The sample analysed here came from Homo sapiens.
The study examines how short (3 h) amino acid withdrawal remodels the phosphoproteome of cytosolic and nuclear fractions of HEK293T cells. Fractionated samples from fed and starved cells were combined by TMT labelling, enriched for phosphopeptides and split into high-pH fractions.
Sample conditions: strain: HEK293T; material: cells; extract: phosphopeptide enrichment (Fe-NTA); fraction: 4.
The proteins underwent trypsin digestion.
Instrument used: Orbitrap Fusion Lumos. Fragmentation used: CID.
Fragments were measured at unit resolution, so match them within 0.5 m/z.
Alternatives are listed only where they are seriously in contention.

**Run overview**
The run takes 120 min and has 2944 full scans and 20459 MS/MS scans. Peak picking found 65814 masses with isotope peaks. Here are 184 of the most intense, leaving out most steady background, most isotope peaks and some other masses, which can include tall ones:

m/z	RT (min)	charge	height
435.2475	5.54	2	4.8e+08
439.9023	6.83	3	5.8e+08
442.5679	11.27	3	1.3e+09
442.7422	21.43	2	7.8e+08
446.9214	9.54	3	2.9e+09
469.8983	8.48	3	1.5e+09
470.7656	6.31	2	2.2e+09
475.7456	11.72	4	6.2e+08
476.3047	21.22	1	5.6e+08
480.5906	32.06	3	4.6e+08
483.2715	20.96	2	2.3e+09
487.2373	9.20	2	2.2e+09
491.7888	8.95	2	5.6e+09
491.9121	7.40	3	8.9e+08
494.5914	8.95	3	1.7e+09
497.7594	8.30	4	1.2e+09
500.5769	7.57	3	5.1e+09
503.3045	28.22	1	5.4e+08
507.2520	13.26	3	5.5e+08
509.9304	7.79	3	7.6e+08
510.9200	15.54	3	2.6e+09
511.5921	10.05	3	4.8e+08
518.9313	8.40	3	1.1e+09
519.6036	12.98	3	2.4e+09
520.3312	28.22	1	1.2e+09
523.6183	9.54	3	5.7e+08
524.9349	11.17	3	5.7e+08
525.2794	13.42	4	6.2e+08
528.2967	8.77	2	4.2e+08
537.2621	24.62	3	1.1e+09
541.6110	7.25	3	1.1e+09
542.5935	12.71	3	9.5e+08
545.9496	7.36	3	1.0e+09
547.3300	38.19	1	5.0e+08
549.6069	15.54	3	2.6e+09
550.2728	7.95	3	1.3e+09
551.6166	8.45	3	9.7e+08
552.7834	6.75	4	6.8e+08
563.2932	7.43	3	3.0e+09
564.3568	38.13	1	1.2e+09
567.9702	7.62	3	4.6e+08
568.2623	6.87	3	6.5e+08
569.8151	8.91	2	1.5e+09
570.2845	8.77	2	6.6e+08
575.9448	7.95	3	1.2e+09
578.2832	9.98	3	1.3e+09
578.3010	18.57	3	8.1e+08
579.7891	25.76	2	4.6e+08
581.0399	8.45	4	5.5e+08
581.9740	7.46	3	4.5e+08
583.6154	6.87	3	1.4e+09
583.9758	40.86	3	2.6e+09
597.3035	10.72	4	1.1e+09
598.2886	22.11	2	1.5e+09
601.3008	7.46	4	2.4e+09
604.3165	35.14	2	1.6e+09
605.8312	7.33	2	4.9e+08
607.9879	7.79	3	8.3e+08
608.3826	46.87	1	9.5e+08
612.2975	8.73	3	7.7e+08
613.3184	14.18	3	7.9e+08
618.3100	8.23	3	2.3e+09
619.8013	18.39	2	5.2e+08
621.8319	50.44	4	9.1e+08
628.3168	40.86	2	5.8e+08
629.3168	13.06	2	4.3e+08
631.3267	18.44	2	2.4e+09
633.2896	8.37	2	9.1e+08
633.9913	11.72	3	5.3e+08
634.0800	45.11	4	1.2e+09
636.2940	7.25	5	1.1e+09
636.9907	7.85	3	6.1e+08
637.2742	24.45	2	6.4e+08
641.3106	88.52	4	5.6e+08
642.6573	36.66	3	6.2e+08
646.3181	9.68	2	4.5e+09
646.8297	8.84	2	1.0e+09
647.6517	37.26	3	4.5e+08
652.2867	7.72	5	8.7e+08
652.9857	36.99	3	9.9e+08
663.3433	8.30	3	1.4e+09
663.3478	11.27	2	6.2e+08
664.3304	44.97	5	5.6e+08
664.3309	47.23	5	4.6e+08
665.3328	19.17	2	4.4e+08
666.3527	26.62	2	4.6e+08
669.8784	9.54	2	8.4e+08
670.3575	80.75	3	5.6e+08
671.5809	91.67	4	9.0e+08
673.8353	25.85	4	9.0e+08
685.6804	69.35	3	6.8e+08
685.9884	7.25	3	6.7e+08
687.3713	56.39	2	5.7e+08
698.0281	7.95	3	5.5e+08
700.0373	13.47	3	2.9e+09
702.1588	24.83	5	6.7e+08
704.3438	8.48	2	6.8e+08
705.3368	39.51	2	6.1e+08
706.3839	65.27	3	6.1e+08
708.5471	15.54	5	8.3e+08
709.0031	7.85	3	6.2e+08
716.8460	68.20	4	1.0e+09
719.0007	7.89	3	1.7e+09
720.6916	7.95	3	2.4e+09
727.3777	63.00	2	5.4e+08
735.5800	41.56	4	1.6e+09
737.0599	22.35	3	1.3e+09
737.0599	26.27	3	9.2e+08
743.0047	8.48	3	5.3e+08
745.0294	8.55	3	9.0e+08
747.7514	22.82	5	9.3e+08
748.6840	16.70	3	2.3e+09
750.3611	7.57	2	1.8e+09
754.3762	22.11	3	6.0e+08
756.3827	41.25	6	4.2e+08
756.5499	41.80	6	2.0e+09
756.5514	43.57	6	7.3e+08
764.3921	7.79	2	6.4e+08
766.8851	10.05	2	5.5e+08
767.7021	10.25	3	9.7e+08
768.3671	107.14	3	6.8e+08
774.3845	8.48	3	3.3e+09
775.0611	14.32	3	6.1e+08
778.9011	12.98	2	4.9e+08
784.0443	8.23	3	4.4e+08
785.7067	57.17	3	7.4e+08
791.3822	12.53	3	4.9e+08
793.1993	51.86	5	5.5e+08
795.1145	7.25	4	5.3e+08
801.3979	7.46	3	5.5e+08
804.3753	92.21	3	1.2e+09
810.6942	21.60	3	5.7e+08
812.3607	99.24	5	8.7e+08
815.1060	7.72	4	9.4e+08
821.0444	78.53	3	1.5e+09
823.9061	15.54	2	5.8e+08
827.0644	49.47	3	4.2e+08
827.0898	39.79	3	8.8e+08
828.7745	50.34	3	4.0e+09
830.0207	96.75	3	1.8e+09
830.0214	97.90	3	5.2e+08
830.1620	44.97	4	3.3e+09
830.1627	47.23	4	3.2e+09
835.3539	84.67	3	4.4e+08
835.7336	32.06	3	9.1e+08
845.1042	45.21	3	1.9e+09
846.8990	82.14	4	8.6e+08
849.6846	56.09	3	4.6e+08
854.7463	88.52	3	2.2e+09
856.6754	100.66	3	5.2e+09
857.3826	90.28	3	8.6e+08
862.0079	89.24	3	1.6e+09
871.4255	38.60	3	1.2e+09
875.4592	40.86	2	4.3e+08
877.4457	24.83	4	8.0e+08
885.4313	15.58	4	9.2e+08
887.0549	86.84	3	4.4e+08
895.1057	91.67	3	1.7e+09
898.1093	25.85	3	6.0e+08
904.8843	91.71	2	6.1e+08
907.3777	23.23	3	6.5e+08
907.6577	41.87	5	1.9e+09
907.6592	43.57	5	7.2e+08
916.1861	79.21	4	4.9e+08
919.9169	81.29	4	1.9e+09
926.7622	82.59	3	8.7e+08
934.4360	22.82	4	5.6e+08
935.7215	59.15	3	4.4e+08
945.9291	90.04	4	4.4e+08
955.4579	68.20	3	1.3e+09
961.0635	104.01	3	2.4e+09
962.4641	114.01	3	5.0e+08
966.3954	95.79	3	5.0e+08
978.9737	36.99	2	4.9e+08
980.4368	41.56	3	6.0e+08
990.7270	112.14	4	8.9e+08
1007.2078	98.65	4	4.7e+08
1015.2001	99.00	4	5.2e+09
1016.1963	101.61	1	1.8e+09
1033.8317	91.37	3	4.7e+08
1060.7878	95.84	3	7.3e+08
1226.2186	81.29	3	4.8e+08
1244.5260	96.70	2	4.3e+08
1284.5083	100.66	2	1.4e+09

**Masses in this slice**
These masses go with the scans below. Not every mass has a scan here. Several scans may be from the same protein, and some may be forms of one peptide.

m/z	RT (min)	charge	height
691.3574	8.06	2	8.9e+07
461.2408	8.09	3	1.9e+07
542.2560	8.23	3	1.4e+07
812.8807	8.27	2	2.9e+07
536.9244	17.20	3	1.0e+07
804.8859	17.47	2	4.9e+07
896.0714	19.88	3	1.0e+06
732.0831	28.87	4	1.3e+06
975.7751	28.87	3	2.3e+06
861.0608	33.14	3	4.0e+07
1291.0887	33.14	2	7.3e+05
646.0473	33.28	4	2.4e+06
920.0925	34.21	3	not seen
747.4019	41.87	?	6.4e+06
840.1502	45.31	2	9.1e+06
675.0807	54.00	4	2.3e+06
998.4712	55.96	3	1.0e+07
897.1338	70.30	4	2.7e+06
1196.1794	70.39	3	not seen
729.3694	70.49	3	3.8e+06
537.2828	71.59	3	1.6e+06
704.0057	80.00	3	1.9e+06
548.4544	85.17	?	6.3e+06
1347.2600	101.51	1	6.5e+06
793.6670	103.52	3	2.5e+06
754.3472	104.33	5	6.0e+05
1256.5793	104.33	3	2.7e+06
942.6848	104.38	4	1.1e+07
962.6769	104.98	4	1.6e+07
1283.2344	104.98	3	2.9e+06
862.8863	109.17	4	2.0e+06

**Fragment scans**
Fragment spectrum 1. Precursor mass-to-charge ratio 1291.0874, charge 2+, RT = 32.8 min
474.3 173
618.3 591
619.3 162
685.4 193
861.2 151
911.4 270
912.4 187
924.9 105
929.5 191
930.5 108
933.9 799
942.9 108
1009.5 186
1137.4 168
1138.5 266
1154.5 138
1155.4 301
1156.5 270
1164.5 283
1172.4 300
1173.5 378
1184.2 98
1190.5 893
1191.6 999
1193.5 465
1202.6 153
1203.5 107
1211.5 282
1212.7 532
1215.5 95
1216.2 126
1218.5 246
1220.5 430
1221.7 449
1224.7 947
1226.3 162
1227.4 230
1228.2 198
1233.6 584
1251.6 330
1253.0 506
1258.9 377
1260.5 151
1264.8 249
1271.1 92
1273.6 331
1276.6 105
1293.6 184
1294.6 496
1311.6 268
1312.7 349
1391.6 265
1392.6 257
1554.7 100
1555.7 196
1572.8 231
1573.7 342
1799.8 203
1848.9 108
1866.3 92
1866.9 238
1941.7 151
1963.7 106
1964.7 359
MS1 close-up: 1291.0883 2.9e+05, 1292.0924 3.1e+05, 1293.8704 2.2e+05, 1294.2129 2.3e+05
Plausible peptides:
- [+229.1629]-SWDSSSPVDRPEPEAAS[+79.9663]PTTR [75%]
Interpreted peaks: y4 at 474.3; y9 at 1009.5; y10 at 1138.5; y12 at 1391.6; y18 at 1963.7; b3 at 618.3; b9 at 1190.5; b12 at 1572.8; y7-H3PO4 at 685.4; y9-H3PO4 at 911.4; y11-H3PO4 at 1137.4; y11-NH3 at 1218.5; y12-H3PO4 at 1293.6; b6-H2O at 861.2; b9-H2O at 1172.4; b12-H2O at 1554.7; b12-NH3 at 1555.7; b20-H3PO4²⁺ at 1155.4; b3 isotope at 619.3; y12 isotope at 1392.6

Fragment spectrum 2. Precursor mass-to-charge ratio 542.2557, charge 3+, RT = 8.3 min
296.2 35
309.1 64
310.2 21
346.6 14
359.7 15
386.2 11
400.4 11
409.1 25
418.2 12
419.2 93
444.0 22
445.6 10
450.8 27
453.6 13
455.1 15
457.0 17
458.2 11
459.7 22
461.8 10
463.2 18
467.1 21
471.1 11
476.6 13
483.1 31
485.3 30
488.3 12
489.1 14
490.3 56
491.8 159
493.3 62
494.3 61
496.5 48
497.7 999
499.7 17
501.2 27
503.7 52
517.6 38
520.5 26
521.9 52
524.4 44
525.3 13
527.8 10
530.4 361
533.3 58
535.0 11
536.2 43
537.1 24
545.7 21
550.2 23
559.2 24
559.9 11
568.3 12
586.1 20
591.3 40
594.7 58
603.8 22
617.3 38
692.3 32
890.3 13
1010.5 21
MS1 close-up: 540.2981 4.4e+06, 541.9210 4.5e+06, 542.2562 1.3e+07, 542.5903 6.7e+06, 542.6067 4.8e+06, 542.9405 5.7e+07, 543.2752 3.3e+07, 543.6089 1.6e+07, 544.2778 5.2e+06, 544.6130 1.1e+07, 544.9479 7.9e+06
Plausible peptides:
- [+229.1629]-GPSS[+79.9663]PPTTTAPM[+15.9949]R [85%]
Interpreted peaks: y3 at 419.2; y4 at 490.3; y5 at 591.3; y6 at 692.3

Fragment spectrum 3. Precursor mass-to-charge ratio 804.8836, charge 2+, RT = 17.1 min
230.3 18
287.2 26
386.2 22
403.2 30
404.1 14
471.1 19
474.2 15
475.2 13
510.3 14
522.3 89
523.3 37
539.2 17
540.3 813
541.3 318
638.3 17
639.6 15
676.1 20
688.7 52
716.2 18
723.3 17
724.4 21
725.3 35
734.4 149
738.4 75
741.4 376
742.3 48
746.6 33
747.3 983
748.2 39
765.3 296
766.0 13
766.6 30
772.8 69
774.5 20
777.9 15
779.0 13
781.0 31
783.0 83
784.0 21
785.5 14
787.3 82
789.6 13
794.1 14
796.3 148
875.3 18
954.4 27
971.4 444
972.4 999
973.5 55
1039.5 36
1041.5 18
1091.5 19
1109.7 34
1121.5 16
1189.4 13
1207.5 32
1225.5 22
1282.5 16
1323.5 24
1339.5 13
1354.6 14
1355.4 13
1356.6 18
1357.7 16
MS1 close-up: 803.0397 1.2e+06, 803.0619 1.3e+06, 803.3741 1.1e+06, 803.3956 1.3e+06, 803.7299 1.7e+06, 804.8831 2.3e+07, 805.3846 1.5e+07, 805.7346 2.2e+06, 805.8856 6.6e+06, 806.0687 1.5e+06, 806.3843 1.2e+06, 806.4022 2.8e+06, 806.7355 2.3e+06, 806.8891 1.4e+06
Plausible peptides:
- [+229.1629]-GPSS[+79.9663]PPTTTAPMR [95%]
Interpreted peaks: y3 at 403.2; y9 at 971.4; y11 at 1225.5; b1 at 287.2; y3-NH3 at 386.2; y9-NH3 at 954.4; y11-H2O at 1207.5; b4-H3PO4 at 540.3; b6-H3PO4 at 734.4; b4-H3PO4 isotope at 541.3

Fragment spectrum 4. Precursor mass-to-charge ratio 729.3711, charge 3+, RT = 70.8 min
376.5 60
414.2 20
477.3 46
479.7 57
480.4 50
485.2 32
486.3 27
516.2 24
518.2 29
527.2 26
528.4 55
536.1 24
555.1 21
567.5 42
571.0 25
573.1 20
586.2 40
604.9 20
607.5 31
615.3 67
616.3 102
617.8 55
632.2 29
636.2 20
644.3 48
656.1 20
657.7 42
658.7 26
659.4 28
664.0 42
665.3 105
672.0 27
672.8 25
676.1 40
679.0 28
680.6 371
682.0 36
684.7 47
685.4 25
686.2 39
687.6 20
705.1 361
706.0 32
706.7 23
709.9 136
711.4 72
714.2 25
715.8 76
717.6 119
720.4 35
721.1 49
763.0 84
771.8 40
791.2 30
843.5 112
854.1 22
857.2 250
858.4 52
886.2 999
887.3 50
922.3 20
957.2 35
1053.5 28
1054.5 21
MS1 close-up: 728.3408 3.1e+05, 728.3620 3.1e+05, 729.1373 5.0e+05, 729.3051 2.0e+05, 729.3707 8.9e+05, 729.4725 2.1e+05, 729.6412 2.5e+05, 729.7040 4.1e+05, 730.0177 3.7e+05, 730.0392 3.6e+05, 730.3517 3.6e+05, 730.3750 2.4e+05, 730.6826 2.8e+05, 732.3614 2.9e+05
Plausible peptides:
- [+229.1629]-GGGDVLEPVSSDSLS[+79.9663]TK[+229.1629] [80%]
- [+229.1629]-GGGDVLEPVSSDS[+79.9663]LSTK[+229.1629] [10%]
- [+229.1629]-GGGDVLEPVSSDSLST[+79.9663]K[+229.1629] [5%]
Interpreted peaks for the first candidate: y2 at 477.3; y3 at 644.3; y10²⁺ at 665.3; b4 at 516.2; b5 at 615.3; b9 at 1053.5; y4-H3PO4 at 659.4; y10-H3PO4²⁺ at 616.3; b14-H2O²⁺ at 763.0; b16-H3PO4²⁺ at 857.2; b9 isotope at 1054.5

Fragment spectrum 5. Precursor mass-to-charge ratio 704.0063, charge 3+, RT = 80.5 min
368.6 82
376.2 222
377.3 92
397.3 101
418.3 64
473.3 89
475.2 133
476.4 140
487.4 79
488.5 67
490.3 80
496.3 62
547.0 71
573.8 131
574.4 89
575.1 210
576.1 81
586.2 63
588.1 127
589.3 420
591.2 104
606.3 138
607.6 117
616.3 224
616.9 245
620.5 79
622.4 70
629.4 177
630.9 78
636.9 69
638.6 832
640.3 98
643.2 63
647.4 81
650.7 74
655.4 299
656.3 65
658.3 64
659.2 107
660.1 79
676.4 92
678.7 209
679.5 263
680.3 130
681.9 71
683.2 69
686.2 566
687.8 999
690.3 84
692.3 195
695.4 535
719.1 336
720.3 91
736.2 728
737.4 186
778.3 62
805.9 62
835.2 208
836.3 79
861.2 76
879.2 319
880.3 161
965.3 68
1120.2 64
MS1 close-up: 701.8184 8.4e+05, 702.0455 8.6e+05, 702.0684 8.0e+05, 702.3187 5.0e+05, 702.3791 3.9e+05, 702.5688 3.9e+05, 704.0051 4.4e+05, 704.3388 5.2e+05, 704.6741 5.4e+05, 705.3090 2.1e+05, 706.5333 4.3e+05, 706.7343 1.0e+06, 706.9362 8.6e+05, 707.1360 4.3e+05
Plausible peptides:
- [+229.1629]-SMGTGDTPGLEVPSS[+79.9663]PLR [75%]
- [+229.1629]-SMGTGDTPGLEVPS[+79.9663]SPLR [10%]
Interpreted peaks for the first candidate: y6 at 736.2; y6²⁺ at 368.6; y7 at 835.2; y7²⁺ at 418.3; y11²⁺ at 616.3; b4 at 606.3; b6 at 778.3; b7 at 879.2; b10²⁺ at 573.8; b11²⁺ at 638.6; b12²⁺ at 687.8; y9-H3PO4²⁺ at 490.3; b11-H2O²⁺ at 629.4; b12-H2O²⁺ at 678.7; y7 isotope at 836.3; b7 isotope at 880.3

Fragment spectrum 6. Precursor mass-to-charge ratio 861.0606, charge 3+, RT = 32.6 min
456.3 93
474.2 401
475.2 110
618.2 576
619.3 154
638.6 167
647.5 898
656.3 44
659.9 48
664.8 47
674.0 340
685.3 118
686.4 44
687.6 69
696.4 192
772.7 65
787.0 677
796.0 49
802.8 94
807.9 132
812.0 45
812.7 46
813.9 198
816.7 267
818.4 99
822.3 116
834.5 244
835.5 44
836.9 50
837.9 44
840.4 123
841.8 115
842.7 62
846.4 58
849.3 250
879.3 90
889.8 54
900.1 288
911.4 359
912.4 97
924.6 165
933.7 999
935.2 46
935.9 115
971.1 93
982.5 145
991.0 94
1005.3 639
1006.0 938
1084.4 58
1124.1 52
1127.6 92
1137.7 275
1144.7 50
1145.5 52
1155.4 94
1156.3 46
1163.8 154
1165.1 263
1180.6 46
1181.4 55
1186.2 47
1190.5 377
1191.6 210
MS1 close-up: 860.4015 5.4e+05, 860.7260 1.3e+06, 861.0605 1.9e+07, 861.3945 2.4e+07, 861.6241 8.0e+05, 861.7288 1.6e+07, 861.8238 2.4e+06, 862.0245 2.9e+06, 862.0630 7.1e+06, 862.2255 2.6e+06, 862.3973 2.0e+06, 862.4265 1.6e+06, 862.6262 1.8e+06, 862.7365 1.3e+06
Plausible peptides:
- [+229.1629]-SWDSSSPVDRPEPEAAS[+79.9663]PTTR [99%]
Interpreted peaks: y4 at 474.2; y12²⁺ at 696.4; y18²⁺ at 982.5; b6 at 879.3; b9 at 1190.5; b10²⁺ at 674.0; b12²⁺ at 787.0; b14²⁺ at 900.1; b15²⁺ at 935.9; b16²⁺ at 971.1; y7-H3PO4 at 685.3; y9-H3PO4 at 911.4; y12-H3PO4²⁺ at 647.5; y16-H3PO4²⁺ at 846.4; y17-H3PO4²⁺ at 889.8; y18-H3PO4²⁺ at 933.7; y19-H3PO4²⁺ at 991.0; b10-H2O²⁺ at 664.8; b17-H3PO4²⁺ at 1006.0; y4-H2O or y9-H3PO4²⁺ at 456.3; b3 or y11²⁺ at 618.2; y7-H3PO4 isotope at 686.4; b9 isotope at 1191.6

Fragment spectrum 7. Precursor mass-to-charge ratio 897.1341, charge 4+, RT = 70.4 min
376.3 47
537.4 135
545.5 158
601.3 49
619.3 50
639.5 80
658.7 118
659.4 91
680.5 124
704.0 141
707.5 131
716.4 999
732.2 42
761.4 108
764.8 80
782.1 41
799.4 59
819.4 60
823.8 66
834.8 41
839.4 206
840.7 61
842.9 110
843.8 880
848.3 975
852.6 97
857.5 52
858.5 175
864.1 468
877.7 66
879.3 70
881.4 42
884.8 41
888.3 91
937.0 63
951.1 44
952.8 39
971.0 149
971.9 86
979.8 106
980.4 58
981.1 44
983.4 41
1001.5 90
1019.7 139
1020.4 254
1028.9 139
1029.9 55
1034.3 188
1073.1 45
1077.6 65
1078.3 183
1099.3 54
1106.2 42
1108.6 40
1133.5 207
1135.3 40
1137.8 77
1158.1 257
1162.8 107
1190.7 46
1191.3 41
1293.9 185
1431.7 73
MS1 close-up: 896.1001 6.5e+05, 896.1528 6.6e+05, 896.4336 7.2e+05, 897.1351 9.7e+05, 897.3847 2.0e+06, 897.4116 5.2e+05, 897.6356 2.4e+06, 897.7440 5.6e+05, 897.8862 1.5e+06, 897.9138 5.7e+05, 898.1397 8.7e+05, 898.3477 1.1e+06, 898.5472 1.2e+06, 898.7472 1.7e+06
Plausible peptides:
- [+229.1629]-DEVFHTDQDDPS[+79.9663]SS[+79.9663]DDEGMPYTRPVK[+229.1629] [45%]
- [+229.1629]-DEVFHTDQDDPSS[+79.9663]S[+79.9663]DDEGMPYTRPVK[+229.1629] [40%]
- [+229.1629]-DEVFHTDQDDPS[+79.9663]S[+79.9663]SDDEGMPYTRPVK[+229.1629] [15%]
Interpreted peaks for the first candidate: y1 at 376.3; y7²⁺ at 545.5; y9²⁺ at 639.5; y10²⁺ at 704.0; y11²⁺ at 761.4; y16²⁺ at 1078.3; b5 at 857.5; b7²⁺ at 537.4; b8²⁺ at 601.3; b9²⁺ at 658.7; b10 at 1431.7; b10²⁺ at 716.4; b11²⁺ at 764.8; b12²⁺ at 848.3; y14-H2O²⁺ at 937.0; y15-H3PO4²⁺ at 980.4; y15-H2O²⁺ at 1020.4; y16-H3PO4²⁺ at 1028.9; b5-H2O at 839.4; b12-H3PO4²⁺ at 799.4; b13-H3PO4²⁺ at 842.9; b17-H3PO4²⁺ at 1106.2

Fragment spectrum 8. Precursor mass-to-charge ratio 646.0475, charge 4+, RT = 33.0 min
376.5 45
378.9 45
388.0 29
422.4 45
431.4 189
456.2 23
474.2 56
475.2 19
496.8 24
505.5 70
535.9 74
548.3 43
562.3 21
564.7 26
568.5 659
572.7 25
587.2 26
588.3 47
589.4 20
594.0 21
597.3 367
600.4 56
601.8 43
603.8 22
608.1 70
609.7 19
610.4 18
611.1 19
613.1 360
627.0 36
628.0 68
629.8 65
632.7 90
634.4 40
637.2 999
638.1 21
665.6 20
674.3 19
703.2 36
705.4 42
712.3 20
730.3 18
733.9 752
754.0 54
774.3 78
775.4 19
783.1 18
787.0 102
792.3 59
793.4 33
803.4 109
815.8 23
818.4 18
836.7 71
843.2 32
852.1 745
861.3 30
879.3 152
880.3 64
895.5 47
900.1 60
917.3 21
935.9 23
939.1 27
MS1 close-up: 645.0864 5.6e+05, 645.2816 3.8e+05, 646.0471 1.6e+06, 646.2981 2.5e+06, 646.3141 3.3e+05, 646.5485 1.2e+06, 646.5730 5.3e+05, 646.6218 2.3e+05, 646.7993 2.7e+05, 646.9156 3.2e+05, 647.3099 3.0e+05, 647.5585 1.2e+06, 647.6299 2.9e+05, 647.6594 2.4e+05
Same neutral mass as scan 6, at another charge and at about the same time. Recurring here: scan 6's b6, b12²⁺ and y4.
Plausible peptides:
- [+229.1629]-SWDSSSPVDRPEPEAAS[+79.9663]PTTR [95%]
Interpreted peaks: y4 at 474.2; y6 at 712.3; y14²⁺ at 803.4; y15²⁺ at 852.1; y15³⁺ at 568.5; y16³⁺ at 597.3; b5 at 792.3; b6 at 879.3; b12²⁺ at 787.0; b5 isotope at 793.4; b6 isotope at 880.3

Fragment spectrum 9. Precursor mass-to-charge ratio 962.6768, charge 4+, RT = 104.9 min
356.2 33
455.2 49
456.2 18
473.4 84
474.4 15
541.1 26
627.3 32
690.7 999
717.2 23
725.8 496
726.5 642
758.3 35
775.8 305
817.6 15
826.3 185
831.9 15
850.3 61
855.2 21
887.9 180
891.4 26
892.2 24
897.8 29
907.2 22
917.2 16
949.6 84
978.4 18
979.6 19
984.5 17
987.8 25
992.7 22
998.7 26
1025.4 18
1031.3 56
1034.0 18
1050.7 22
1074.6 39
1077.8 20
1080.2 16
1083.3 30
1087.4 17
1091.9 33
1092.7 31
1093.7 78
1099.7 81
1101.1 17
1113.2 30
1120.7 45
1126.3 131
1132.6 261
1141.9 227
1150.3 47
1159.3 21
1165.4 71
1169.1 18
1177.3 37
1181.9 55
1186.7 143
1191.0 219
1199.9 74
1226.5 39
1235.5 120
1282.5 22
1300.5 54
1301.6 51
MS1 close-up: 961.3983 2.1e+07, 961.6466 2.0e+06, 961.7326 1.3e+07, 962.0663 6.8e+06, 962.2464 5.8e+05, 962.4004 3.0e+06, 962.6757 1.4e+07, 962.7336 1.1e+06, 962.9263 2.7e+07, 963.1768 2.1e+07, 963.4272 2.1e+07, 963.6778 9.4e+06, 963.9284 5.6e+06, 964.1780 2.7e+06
Plausible peptides:
- [+42.0106]-ALEVGDMEDGQLS[+79.9663]DS[+79.9663]DSDMTVAPSDRPLQLPK[+229.1629] [60%]
- [+42.0106]-ALEVGDMEDGQLS[+79.9663]DSDS[+79.9663]DMTVAPSDRPLQLPK[+229.1629] [25%]
- [+42.0106]-ALEVGDMEDGQLSDS[+79.9663]DS[+79.9663]DMTVAPSDRPLQLPK[+229.1629] [15%]
Interpreted peaks for the first candidate: y2 at 473.4; y7²⁺ at 541.1; y10²⁺ at 690.7; y11²⁺ at 725.8; y12²⁺ at 775.8; y16²⁺ at 992.7; y21³⁺ at 887.9; b3 at 356.2; b4 at 455.2; b6 at 627.3; b7 at 758.3; b12 at 1300.5; b19²⁺ at 1099.7; y13²⁺ or b15-H3PO4²⁺ at 826.3; b4 isotope at 456.2; y2 isotope at 474.4; b12 isotope at 1301.6

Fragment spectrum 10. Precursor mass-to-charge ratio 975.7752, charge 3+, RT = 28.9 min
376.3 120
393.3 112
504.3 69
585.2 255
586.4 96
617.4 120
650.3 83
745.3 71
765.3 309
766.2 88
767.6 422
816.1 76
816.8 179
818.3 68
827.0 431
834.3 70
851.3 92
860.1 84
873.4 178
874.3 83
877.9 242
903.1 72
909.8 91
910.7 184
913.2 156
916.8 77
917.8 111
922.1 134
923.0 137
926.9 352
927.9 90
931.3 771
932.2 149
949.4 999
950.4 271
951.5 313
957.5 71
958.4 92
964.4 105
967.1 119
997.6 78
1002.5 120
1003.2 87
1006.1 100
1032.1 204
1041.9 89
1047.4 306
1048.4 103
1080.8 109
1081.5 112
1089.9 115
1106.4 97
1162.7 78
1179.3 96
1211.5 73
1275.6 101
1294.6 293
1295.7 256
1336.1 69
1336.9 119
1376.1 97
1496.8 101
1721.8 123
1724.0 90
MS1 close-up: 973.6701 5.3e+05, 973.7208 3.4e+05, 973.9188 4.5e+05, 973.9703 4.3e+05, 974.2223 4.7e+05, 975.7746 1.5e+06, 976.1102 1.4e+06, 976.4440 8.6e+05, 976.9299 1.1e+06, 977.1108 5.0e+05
Plausible peptides:
- [+229.1629]-YQEDS[+79.9663]DPERSDYEEQQLQK[+229.1629] [95%]
Interpreted peaks: y1 at 376.3; y2 at 504.3; y3 at 617.4; y4 at 745.3; y5 at 873.4; y6 at 1002.5; y8 at 1294.6; y10 at 1496.8; y11²⁺ at 827.0; y14²⁺ at 997.6; y15²⁺ at 1080.8; b1 at 393.3; b3 at 650.3; b4 at 765.3; b6 at 1047.4; b11²⁺ at 816.8; b17²⁺ at 1211.5; b18²⁺ at 1275.6; y15-H3PO4²⁺ at 1032.1; b5-H3PO4 at 834.3; b6-H3PO4 at 949.4; b11-H3PO4²⁺ at 767.6; b13-H3PO4²⁺ at 913.2; b15-H3PO4²⁺ at 1041.9; b16-H3PO4²⁺ at 1106.4; b17-H3PO4²⁺ at 1162.7; b4 isotope at 766.2; y5 isotope at 874.3; b6-H3PO4 isotope at 950.4; b6 isotope at 1048.4; y8 isotope at 1295.7

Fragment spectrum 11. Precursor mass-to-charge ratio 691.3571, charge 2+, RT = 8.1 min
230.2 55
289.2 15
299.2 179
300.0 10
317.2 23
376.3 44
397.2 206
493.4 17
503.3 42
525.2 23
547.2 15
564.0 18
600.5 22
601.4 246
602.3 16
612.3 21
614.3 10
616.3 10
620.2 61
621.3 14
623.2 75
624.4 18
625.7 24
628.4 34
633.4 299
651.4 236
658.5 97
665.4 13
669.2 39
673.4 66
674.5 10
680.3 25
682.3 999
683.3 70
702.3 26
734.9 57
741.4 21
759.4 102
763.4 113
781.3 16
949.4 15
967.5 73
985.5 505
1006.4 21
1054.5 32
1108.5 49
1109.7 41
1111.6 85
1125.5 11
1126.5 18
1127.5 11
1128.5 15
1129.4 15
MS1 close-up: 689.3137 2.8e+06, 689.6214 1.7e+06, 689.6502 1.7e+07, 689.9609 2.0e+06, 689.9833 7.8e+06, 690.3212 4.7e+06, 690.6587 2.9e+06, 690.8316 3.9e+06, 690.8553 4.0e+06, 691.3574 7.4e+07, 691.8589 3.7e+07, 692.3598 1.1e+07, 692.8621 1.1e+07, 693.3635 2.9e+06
Plausible peptides:
- [+229.1629]-S[+79.9663]PEGTPQK[+229.1629] [99%]
Interpreted peaks: y1 at 376.3; y3 at 601.4; y4 at 702.3; y5 at 759.4; y7 at 985.5; b1 at 397.2; b3 at 623.2; b4 at 680.3; b7 at 1006.4; y5-H2O at 741.4; y7-H2O at 967.5; b3-H3PO4 at 525.2; b5-H2O at 763.4; p-H2O²⁺ at 682.3; y3 isotope at 602.3; b3 isotope at 624.4

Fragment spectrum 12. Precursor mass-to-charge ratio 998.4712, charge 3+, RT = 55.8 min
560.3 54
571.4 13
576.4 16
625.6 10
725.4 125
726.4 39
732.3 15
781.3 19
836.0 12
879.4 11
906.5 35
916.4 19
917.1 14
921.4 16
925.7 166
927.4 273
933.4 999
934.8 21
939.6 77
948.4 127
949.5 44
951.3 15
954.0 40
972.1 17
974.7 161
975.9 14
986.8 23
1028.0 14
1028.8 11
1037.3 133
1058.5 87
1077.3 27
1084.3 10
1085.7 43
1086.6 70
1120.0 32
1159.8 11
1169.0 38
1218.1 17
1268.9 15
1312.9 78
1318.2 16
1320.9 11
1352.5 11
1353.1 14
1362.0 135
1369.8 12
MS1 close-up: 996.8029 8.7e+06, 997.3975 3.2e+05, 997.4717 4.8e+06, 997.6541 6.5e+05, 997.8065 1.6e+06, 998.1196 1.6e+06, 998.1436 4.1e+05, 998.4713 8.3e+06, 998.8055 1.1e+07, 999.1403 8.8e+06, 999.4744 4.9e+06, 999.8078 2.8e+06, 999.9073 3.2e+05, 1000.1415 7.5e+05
Plausible peptides:
- [+229.1629]-SQDATFS[+79.9663]PGSEQAEK[+229.1629]S[+79.9663]PGPIVSR [75%]
- [+229.1629]-SQDATFSPGS[+79.9663]EQAEK[+229.1629]S[+79.9663]PGPIVSR [10%]
- [+229.1629]-SQDATFS[+79.9663]PGS[+79.9663]EQAEK[+229.1629]SPGPIVSR [5%]
Interpreted peaks for the first candidate: y7 at 725.4; y16²⁺ at 974.7; b3 at 560.3; y20-H3PO4²⁺ at 1169.0; b7-H3PO4 at 948.4; y16-H3PO4²⁺ or y15²⁺ at 925.7; y7 isotope at 726.4; b7-H3PO4 isotope at 949.5

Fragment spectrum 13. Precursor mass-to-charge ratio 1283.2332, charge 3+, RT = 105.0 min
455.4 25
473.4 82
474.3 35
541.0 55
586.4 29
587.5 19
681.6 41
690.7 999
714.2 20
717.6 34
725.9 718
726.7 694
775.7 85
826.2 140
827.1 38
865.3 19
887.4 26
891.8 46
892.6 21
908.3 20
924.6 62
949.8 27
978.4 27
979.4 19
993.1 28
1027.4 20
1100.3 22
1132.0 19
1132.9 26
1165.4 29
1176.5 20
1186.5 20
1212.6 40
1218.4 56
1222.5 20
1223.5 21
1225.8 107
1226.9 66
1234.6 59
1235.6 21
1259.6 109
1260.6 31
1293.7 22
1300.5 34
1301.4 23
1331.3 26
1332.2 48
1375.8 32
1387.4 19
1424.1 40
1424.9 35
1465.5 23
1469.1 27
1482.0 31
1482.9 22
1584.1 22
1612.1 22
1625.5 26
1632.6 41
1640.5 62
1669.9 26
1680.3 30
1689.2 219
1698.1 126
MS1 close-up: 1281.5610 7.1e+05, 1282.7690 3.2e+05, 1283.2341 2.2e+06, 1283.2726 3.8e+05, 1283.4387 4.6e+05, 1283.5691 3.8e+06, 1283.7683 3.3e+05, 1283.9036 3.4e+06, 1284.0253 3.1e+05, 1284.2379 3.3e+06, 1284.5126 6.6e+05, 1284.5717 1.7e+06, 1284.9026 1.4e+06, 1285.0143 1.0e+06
Plausible peptides:
- [+42.0106]-ALEVGDMEDGQLSDS[+79.9663]DS[+79.9663]DMTVAPSDRPLQLPK[+229.1629] [50%]
- [+42.0106]-ALEVGDMEDGQLS[+79.9663]DSDS[+79.9663]DMTVAPSDRPLQLPK[+229.1629] [25%]
- [+42.0106]-ALEVGDMEDGQLS[+79.9663]DS[+79.9663]DSDMTVAPSDRPLQLPK[+229.1629] [20%]
Interpreted peaks for the first candidate: y2 at 473.4; y3 at 586.4; y6 at 924.6; y7²⁺ at 541.0; y10²⁺ at 690.7; y11²⁺ at 725.9; y12²⁺ at 775.7; y13²⁺ at 826.2; y21²⁺ at 1331.3; b8 at 887.4; b12 at 1300.5; y28-NH3²⁺ at 1689.2; y29-H3PO4²⁺ at 1698.1; b23-H3PO4²⁺ at 1234.6; y20-H3PO4²⁺ or b22-H2O²⁺ at 1225.8; y2 isotope at 474.3; b12 isotope at 1301.4

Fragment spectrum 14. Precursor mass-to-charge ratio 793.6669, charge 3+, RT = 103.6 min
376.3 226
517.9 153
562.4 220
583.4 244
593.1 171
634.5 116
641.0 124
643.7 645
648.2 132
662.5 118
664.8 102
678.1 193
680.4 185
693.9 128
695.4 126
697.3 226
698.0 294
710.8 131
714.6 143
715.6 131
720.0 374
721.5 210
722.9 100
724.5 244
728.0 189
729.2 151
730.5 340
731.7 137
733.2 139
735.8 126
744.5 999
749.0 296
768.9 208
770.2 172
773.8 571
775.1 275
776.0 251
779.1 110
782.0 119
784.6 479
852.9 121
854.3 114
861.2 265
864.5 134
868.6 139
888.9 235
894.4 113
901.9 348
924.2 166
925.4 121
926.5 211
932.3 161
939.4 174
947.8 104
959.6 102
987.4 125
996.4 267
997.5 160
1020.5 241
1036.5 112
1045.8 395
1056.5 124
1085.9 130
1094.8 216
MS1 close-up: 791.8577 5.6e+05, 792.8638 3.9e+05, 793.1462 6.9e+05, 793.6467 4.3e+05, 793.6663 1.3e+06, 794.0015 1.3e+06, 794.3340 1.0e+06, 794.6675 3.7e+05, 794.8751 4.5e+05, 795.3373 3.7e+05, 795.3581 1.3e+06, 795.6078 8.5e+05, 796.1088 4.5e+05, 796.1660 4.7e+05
Plausible peptides:
- [+229.1629]-LSDSMMSALDLS[+79.9663]GNADDGVGD [55%]
Interpreted peaks: y7 at 648.2; b6 at 894.4; b10²⁺ at 641.0; b11²⁺ at 697.3; b15²⁺ at 901.9; b16²⁺ at 959.6; b18²⁺ at 1045.8; b15-H3PO4²⁺ at 852.9

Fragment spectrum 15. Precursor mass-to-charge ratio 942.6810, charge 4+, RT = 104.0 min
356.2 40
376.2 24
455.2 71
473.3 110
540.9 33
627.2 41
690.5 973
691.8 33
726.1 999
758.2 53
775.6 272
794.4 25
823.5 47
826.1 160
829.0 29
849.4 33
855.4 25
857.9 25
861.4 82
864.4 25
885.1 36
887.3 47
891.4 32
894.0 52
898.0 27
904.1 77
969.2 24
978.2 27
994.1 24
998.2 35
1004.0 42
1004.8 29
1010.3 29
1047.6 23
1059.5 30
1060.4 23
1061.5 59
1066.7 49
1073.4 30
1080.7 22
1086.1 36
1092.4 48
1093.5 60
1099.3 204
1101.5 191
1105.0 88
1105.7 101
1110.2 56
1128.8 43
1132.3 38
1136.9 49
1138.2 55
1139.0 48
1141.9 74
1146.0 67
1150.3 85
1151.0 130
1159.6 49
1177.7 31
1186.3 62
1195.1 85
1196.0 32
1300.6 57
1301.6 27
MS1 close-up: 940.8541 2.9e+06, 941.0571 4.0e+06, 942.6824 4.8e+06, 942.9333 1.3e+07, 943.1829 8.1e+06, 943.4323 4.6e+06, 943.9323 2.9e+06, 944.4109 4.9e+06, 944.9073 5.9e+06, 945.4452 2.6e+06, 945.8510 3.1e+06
Plausible peptides:
- [+42.0106]-ALEVGDMEDGQLS[+79.9663]DSDSDMTVAPSDRPLQLPK[+229.1629] [85%]
- [+42.0106]-ALEVGDMEDGQLSDS[+79.9663]DSDMTVAPSDRPLQLPK[+229.1629] [5%]
- [+42.0106]-ALEVGDMEDGQLSDSDS[+79.9663]DMTVAPSDRPLQLPK[+229.1629] [5%]
Interpreted peaks for the first candidate: y1 at 376.2; y2 at 473.3; y7 at 1080.7; y10²⁺ at 690.5; y11²⁺ at 726.1; y12²⁺ at 775.6; y13²⁺ at 826.1; y18²⁺ at 1093.5; y21³⁺ at 861.4; b3 at 356.2; b4 at 455.2; b6 at 627.2; b7 at 758.2; b12 at 1300.6; b22²⁺ at 1195.1; y8-H2O at 1177.7; b22-H3PO4²⁺ at 1146.0; b12 isotope at 1301.6

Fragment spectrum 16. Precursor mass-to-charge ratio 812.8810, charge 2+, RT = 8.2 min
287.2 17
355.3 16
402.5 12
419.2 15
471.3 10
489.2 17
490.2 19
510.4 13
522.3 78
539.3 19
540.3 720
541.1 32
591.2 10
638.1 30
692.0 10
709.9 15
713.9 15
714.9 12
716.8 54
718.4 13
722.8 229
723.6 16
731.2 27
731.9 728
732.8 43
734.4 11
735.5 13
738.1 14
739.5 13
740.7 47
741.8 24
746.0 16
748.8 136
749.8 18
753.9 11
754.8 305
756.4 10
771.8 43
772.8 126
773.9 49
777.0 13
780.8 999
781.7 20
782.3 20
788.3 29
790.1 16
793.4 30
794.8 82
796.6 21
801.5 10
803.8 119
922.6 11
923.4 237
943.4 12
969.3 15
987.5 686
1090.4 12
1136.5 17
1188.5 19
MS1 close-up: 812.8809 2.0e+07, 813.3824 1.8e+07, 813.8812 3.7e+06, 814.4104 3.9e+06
Plausible peptides:
- [+229.1629]-GPSS[+79.9663]PPTTTAPM[+15.9949]R [98%]
Interpreted peaks: y7 at 793.4; y9 at 987.5; b4 at 638.1; b4-H3PO4 at 540.3; b6-H3PO4 at 734.4; p-H2O²⁺ at 803.8; b4-H3PO4 isotope at 541.1

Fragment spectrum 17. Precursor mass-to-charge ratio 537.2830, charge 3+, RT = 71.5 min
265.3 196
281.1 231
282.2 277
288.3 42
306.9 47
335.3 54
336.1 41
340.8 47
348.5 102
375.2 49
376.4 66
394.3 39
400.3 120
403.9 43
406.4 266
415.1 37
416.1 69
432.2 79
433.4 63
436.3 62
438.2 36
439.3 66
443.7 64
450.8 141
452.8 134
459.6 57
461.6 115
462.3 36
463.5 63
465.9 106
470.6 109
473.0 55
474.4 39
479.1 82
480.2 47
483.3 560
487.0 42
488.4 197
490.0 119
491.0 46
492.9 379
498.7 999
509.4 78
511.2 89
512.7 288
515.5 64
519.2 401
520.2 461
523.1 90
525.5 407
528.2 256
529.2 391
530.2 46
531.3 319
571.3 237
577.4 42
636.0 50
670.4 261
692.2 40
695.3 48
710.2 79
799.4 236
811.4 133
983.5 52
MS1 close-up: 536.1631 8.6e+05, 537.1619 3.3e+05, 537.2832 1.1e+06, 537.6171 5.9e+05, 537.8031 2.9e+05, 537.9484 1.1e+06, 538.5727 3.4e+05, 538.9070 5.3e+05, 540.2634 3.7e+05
Plausible peptides:
- [+229.1629]-VLEVETT[+79.9663]PGSLR [95%]
Interpreted peaks: y2 at 288.3; y3 at 375.2; y4 at 432.2; y5 at 529.2; y5²⁺ at 265.3; y7 at 811.4; y7²⁺ at 406.4; y8²⁺ at 470.6; y9²⁺ at 520.2; b3 at 571.3; b4 at 670.4; b5 at 799.4; b5²⁺ at 400.3; b6²⁺ at 450.8; y6-H2O at 692.2; y8-H2O²⁺ at 461.6; b7-H3PO4 at 983.5; y5-H2O or y9-H2O²⁺ at 511.2; p-H2O³⁺ at 531.3; y5 isotope at 530.2

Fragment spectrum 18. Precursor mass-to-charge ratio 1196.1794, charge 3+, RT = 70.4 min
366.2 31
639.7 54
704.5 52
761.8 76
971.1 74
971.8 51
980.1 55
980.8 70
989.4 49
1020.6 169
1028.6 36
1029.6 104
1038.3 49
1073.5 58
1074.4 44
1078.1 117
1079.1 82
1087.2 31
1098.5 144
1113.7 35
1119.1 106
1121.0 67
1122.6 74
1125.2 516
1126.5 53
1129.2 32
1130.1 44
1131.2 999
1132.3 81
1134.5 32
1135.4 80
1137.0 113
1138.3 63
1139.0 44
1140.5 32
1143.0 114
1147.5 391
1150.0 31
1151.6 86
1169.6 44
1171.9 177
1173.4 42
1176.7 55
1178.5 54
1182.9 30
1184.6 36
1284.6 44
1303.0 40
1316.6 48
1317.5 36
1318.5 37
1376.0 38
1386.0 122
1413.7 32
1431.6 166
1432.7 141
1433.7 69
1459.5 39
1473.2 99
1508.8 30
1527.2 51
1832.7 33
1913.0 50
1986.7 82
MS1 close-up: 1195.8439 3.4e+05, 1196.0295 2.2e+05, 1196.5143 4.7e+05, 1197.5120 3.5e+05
Plausible peptides:
- [+229.1629]-DEVFHTDQDDPS[+79.9663]SSDDEGMPYT[+79.9663]RPVK[+229.1629] via the M+1 peak [15%]
- [+229.1629]-DEVFHTDQDDPSSS[+79.9663]DDEGMPYT[+79.9663]RPVK[+229.1629] via the M+1 peak [15%]
- [+229.1629]-DEVFHTDQDDPSS[+79.9663]SDDEGMPYT[+79.9663]RPVK[+229.1629] via the M+1 peak [10%]
- [+229.1629]-DEVFHTDQDDPS[+79.9663]S[+79.9663]SDDEGMPYTRPVK[+229.1629] via the M+1 peak [10%]
Interpreted peaks for the first candidate: y7 at 1169.6; y15²⁺ at 1029.6; y16²⁺ at 1078.1; y17²⁺ at 1135.4; b7 at 1073.5; b9 at 1316.6; b10 at 1431.6; y7-H2O at 1151.6; y15-H3PO4²⁺ at 980.8; y15-H2O²⁺ at 1020.6; y17-H2O²⁺ at 1126.5; b10-H2O at 1413.7; b18-H2O²⁺ at 1134.5; b7 isotope at 1074.4; b9 isotope at 1317.5; b10 isotope at 1432.7

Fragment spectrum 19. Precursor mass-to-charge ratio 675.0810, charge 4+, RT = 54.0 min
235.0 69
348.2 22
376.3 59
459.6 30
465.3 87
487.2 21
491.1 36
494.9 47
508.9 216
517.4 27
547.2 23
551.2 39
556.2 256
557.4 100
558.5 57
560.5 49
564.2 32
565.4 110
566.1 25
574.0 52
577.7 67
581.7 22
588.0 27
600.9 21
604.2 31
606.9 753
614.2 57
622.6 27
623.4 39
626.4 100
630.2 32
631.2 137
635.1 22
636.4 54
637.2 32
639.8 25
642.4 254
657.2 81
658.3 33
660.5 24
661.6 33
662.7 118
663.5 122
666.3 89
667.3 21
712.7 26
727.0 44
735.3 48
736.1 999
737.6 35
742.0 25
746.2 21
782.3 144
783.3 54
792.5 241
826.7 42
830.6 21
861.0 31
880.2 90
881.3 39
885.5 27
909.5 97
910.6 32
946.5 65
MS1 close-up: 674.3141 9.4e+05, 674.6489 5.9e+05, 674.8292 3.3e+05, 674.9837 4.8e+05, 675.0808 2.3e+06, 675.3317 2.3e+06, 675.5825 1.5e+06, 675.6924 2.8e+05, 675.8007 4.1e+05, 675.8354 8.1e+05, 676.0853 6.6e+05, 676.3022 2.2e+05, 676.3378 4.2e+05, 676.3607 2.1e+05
Plausible peptides:
- [+229.1629]-EQS[+79.9663]PEPHLPEEGEGGK[+229.1629]PWR [99%]
Interpreted peaks: y6²⁺ at 465.3; y11²⁺ at 736.1; y13²⁺ at 861.0; y14²⁺ at 909.5; y14³⁺ at 606.9; b2 at 487.2; b5 at 880.2; b9²⁺ at 662.7; b3-H3PO4 at 556.2; b5-H3PO4 at 782.3; b7-H3PO4²⁺ at 508.9; b8-H3PO4²⁺ at 565.4; a3 at 626.4; b3-H3PO4 isotope at 557.4; b5-H3PO4 isotope at 783.3; b5 isotope at 881.3

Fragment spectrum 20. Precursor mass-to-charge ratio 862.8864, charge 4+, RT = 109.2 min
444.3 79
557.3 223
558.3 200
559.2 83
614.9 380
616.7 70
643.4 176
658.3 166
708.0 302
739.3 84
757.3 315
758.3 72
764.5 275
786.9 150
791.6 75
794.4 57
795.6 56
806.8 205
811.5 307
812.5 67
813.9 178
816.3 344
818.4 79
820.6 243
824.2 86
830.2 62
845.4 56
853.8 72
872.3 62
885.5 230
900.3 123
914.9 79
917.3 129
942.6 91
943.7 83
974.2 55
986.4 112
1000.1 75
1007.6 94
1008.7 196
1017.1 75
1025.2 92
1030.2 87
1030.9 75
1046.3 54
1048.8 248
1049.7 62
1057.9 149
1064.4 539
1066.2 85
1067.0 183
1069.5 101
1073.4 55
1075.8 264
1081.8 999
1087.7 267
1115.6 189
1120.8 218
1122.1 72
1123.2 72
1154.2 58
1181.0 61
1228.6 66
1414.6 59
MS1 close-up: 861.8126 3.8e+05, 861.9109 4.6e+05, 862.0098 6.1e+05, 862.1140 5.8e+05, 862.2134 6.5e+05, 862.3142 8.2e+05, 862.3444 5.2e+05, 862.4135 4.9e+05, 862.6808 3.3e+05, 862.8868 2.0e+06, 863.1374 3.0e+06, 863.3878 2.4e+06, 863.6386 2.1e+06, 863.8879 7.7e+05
Plausible peptides:
- [+229.1629]-TIITVDQDLGELELNDESSDSDEEMT[+79.9663]AVA [25%]
- [+229.1629]-TIITVDQDLGELELNDESSDS[+79.9663]DEEMTAVA [25%]
- [+229.1629]-TIITVDQDLGELELNDESS[+79.9663]DSDEEMTAVA [20%]
- [+229.1629]-TIITVDQDLGELELNDES[+79.9663]SDSDEEMTAVA [20%]
Interpreted peaks for the first candidate: y7 at 830.2; b2 at 444.3; b3 at 557.3; b4 at 658.3; b5 at 757.3; b6 at 872.3; b8 at 1115.6; b9 at 1228.6; b9²⁺ at 614.9; b10²⁺ at 643.4; b11 at 1414.6; b11²⁺ at 708.0; b12²⁺ at 764.5; b14²⁺ at 885.5; b15²⁺ at 942.6; b16²⁺ at 1000.1; b17²⁺ at 1064.4; b5 isotope at 758.3

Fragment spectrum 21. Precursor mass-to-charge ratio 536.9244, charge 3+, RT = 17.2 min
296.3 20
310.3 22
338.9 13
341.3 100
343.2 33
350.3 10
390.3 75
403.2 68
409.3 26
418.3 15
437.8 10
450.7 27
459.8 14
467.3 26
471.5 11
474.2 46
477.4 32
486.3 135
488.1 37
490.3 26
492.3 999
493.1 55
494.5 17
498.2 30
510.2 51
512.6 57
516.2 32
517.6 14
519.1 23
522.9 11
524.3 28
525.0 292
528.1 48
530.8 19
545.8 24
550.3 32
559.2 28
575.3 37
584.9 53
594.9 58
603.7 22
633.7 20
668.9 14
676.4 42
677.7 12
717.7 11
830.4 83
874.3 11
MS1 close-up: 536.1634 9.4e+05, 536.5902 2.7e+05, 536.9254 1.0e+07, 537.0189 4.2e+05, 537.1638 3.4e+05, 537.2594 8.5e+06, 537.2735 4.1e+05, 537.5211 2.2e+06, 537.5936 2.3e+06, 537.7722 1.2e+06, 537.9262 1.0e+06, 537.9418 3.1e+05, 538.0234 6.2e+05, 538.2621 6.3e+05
Relative to scan 2, the neutral mass is about 15.99 Da lighter. Shifted by that mass: that scan's y3 to 403.2, y4 to 474.2, y5 to 575.3, y6 to 676.4.
Plausible peptides:
- [+229.1629]-GPSS[+79.9663]PPTTTAPMR [85%]
- [+229.1629]-GPS[+79.9663]SPPTTTAPMR [5%]
Interpreted peaks for the first candidate: y3 at 403.2; y4 at 474.2; y5 at 575.3; y6 at 676.4; y9²⁺ at 486.3; b7²⁺ at 467.3

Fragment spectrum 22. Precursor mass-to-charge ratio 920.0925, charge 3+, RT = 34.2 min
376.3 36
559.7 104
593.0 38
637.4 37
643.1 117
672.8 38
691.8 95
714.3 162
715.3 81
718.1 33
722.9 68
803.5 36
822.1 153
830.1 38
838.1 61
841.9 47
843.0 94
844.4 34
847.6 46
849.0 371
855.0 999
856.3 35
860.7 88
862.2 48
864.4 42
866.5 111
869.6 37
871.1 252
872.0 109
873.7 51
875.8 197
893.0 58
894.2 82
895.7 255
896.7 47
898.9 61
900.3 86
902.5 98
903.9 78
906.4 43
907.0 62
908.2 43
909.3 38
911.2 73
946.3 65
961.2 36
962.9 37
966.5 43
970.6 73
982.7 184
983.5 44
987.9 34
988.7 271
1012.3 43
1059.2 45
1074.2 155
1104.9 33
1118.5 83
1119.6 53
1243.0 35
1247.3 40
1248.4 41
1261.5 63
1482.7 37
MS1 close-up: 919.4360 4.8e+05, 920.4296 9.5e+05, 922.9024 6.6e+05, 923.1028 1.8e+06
Plausible peptides:
- [+229.1629]-YNTEGRVS[+79.9663]PS[+79.9663]PSQESLSSSK[+229.1629] [85%]
- [+229.1629]-YNT[+79.9663]EGRVSPS[+79.9663]PSQESLSSSK[+229.1629] [10%]
Interpreted peaks for the first candidate: y1 at 376.3; y4 at 637.4; y7 at 966.5; y13²⁺ at 855.0; y15²⁺ at 982.7; b17²⁺ at 1104.9; y11-H2O²⁺ at 714.3; y12-H3PO4²⁺ at 722.9; b8-H3PO4 at 1118.5; b8-H3PO4²⁺ at 559.7; b10-H3PO4²⁺ at 691.8; b8-H3PO4 isotope at 1119.6

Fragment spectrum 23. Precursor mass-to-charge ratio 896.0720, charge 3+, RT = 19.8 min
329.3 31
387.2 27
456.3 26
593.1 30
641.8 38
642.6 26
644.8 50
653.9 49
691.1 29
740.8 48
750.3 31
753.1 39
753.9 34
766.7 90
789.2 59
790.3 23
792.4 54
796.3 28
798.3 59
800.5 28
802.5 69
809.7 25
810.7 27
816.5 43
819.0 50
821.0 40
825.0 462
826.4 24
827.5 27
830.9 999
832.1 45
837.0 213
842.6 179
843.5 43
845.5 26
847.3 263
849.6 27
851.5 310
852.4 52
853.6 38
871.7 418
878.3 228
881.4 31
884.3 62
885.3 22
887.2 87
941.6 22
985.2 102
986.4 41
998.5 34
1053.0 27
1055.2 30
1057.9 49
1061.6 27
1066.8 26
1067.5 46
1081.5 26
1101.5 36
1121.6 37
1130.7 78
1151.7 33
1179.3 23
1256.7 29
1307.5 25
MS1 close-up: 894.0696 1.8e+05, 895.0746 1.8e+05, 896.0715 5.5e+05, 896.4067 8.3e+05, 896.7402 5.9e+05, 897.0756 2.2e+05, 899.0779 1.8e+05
Plausible peptides:
- [+229.1629]-VPAQC[+57.0215]TVPSHPQST[+79.9663]PVHS[+79.9663]PDR [70%]
- [+229.1629]-VPAQC[+57.0215]TVPSHPQS[+79.9663]TPVHS[+79.9663]PDR [20%]
Interpreted peaks for the first candidate: y3 at 387.2; y7 at 887.2; b1 at 329.3; b10²⁺ at 653.9; b12²⁺ at 766.7; b16²⁺ at 998.5; b20²⁺ at 1256.7; y4-H3PO4 at 456.3; y11-H3PO4²⁺ at 641.8; y14-H2O²⁺ at 842.6; b9-H2O at 1151.7; b18-H3PO4²⁺ at 1101.5; y14²⁺ or b14-H3PO4²⁺ at 851.5

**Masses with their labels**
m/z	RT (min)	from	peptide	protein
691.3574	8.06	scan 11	[+229.1629]-S[+79.9663]PEGTPQK[+229.1629]	ZC3HC1
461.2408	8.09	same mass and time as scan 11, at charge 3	[+229.1629]-S[+79.9663]PEGTPQK[+229.1629]	ZC3HC1
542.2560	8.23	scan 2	[+229.1629]-GPSS[+79.9663]PPTTTAPM[+15.9949]R	MCM9
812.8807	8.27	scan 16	[+229.1629]-GPSS[+79.9663]PPTTTAPM[+15.9949]R	MCM9
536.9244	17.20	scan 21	[+229.1629]-GPSS[+79.9663]PPTTTAPMR (site uncertain)	MCM9
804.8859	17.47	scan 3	[+229.1629]-GPSS[+79.9663]PPTTTAPMR	MCM9
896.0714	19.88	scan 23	[+229.1629]-VPAQC[+57.0215]TVPSHPQST[+79.9663]PVHS[+79.9663]PDR (site uncertain)	MCM9
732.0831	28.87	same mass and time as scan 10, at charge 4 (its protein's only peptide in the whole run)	[+229.1629]-YQEDS[+79.9663]DPERSDYEEQQLQK[+229.1629]	ALKBH5 (rests on one peptide)
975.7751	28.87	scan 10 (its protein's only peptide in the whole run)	[+229.1629]-YQEDS[+79.9663]DPERSDYEEQQLQK[+229.1629]	ALKBH5 (rests on one peptide)
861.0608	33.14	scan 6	[+229.1629]-SWDSSSPVDRPEPEAAS[+79.9663]PTTR	ZC3HC1
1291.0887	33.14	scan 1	[+229.1629]-SWDSSSPVDRPEPEAAS[+79.9663]PTTR (uncertain)	ZC3HC1, if the peptide is right
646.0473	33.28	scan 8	[+229.1629]-SWDSSSPVDRPEPEAAS[+79.9663]PTTR	ZC3HC1
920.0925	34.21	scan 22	[+229.1629]-YNTEGRVS[+79.9663]PS[+79.9663]PSQESLSSSK[+229.1629] (site uncertain)	WDR44
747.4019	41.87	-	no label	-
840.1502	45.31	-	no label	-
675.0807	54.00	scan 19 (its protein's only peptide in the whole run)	[+229.1629]-EQS[+79.9663]PEPHLPEEGEGGK[+229.1629]PWR	ZNF691 (rests on one peptide)
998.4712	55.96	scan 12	[+229.1629]-SQDATFS[+79.9663]PGSEQAEK[+229.1629]S[+79.9663]PGPIVSR (site uncertain)	ZC3HC1
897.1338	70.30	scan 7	[+229.1629]-DEVFHTDQDDPS[+79.9663]SS[+79.9663]DDEGMPYTRPVK[+229.1629] (site uncertain)	WDR44
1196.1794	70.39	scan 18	[+229.1629]-DEVFHTDQDDPS[+79.9663]SSDDEGMPYT[+79.9663]RPVK[+229.1629] via the M+1 peak (only a guess)	WDR44, if the peptide is right
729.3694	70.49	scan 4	[+229.1629]-GGGDVLEPVSSDSLS[+79.9663]TK[+229.1629] (site uncertain)	WDR44
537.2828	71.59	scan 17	[+229.1629]-VLEVETT[+79.9663]PGSLR	MCM9
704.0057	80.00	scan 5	[+229.1629]-SMGTGDTPGLEVPSS[+79.9663]PLR (site uncertain)	ZC3HC1
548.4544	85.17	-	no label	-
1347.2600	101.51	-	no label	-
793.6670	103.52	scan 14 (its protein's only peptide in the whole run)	[+229.1629]-LSDSMMSALDLS[+79.9663]GNADDGVGD (uncertain)	GNL3L, if the peptide is right (rests on one peptide)
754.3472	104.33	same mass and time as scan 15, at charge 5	[+42.0106]-ALEVGDMEDGQLS[+79.9663]DSDSDMTVAPSDRPLQLPK[+229.1629] (site uncertain)	PHAX
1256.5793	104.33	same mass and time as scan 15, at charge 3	[+42.0106]-ALEVGDMEDGQLS[+79.9663]DSDSDMTVAPSDRPLQLPK[+229.1629] (site uncertain)	PHAX
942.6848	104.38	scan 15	[+42.0106]-ALEVGDMEDGQLS[+79.9663]DSDSDMTVAPSDRPLQLPK[+229.1629] (site uncertain)	PHAX
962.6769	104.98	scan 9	[+42.0106]-ALEVGDMEDGQLS[+79.9663]DS[+79.9663]DSDMTVAPSDRPLQLPK[+229.1629] (site uncertain)	PHAX
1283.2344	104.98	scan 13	[+42.0106]-ALEVGDMEDGQLSDS[+79.9663]DS[+79.9663]DMTVAPSDRPLQLPK[+229.1629] (site uncertain)	PHAX
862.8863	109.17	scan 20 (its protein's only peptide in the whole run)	[+229.1629]-TIITVDQDLGELELNDESSDSDEEMT[+79.9663]AVA (site uncertain)	TMA16 (rests on one peptide)

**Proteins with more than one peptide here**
- Scans 2, 3, 16, 17, 21 and 23: 3 peptides of DNA helicase MCM9 (MCM9, Q9NXL9). These scans cover residues 667-678, 866-886 and 1085-1097 of its 1143 residues.
- Scans 4, 7 and 22: 3 peptides of WD repeat-containing protein 44 (WDR44, Q5JSH3). These scans cover residues 185-201, 459-484 and 554-573 of its 913 residues. Scan 18 may belong here too.
- Scans 5, 6, 8, 11 and 12: 4 peptides of Zinc finger C3HC-type protein 1 (ZC3HC1, Q86WB0). These scans cover residues 24-31, 329-351, 354-374 and 381-398 of its 502 residues. Scan 1 may belong here too.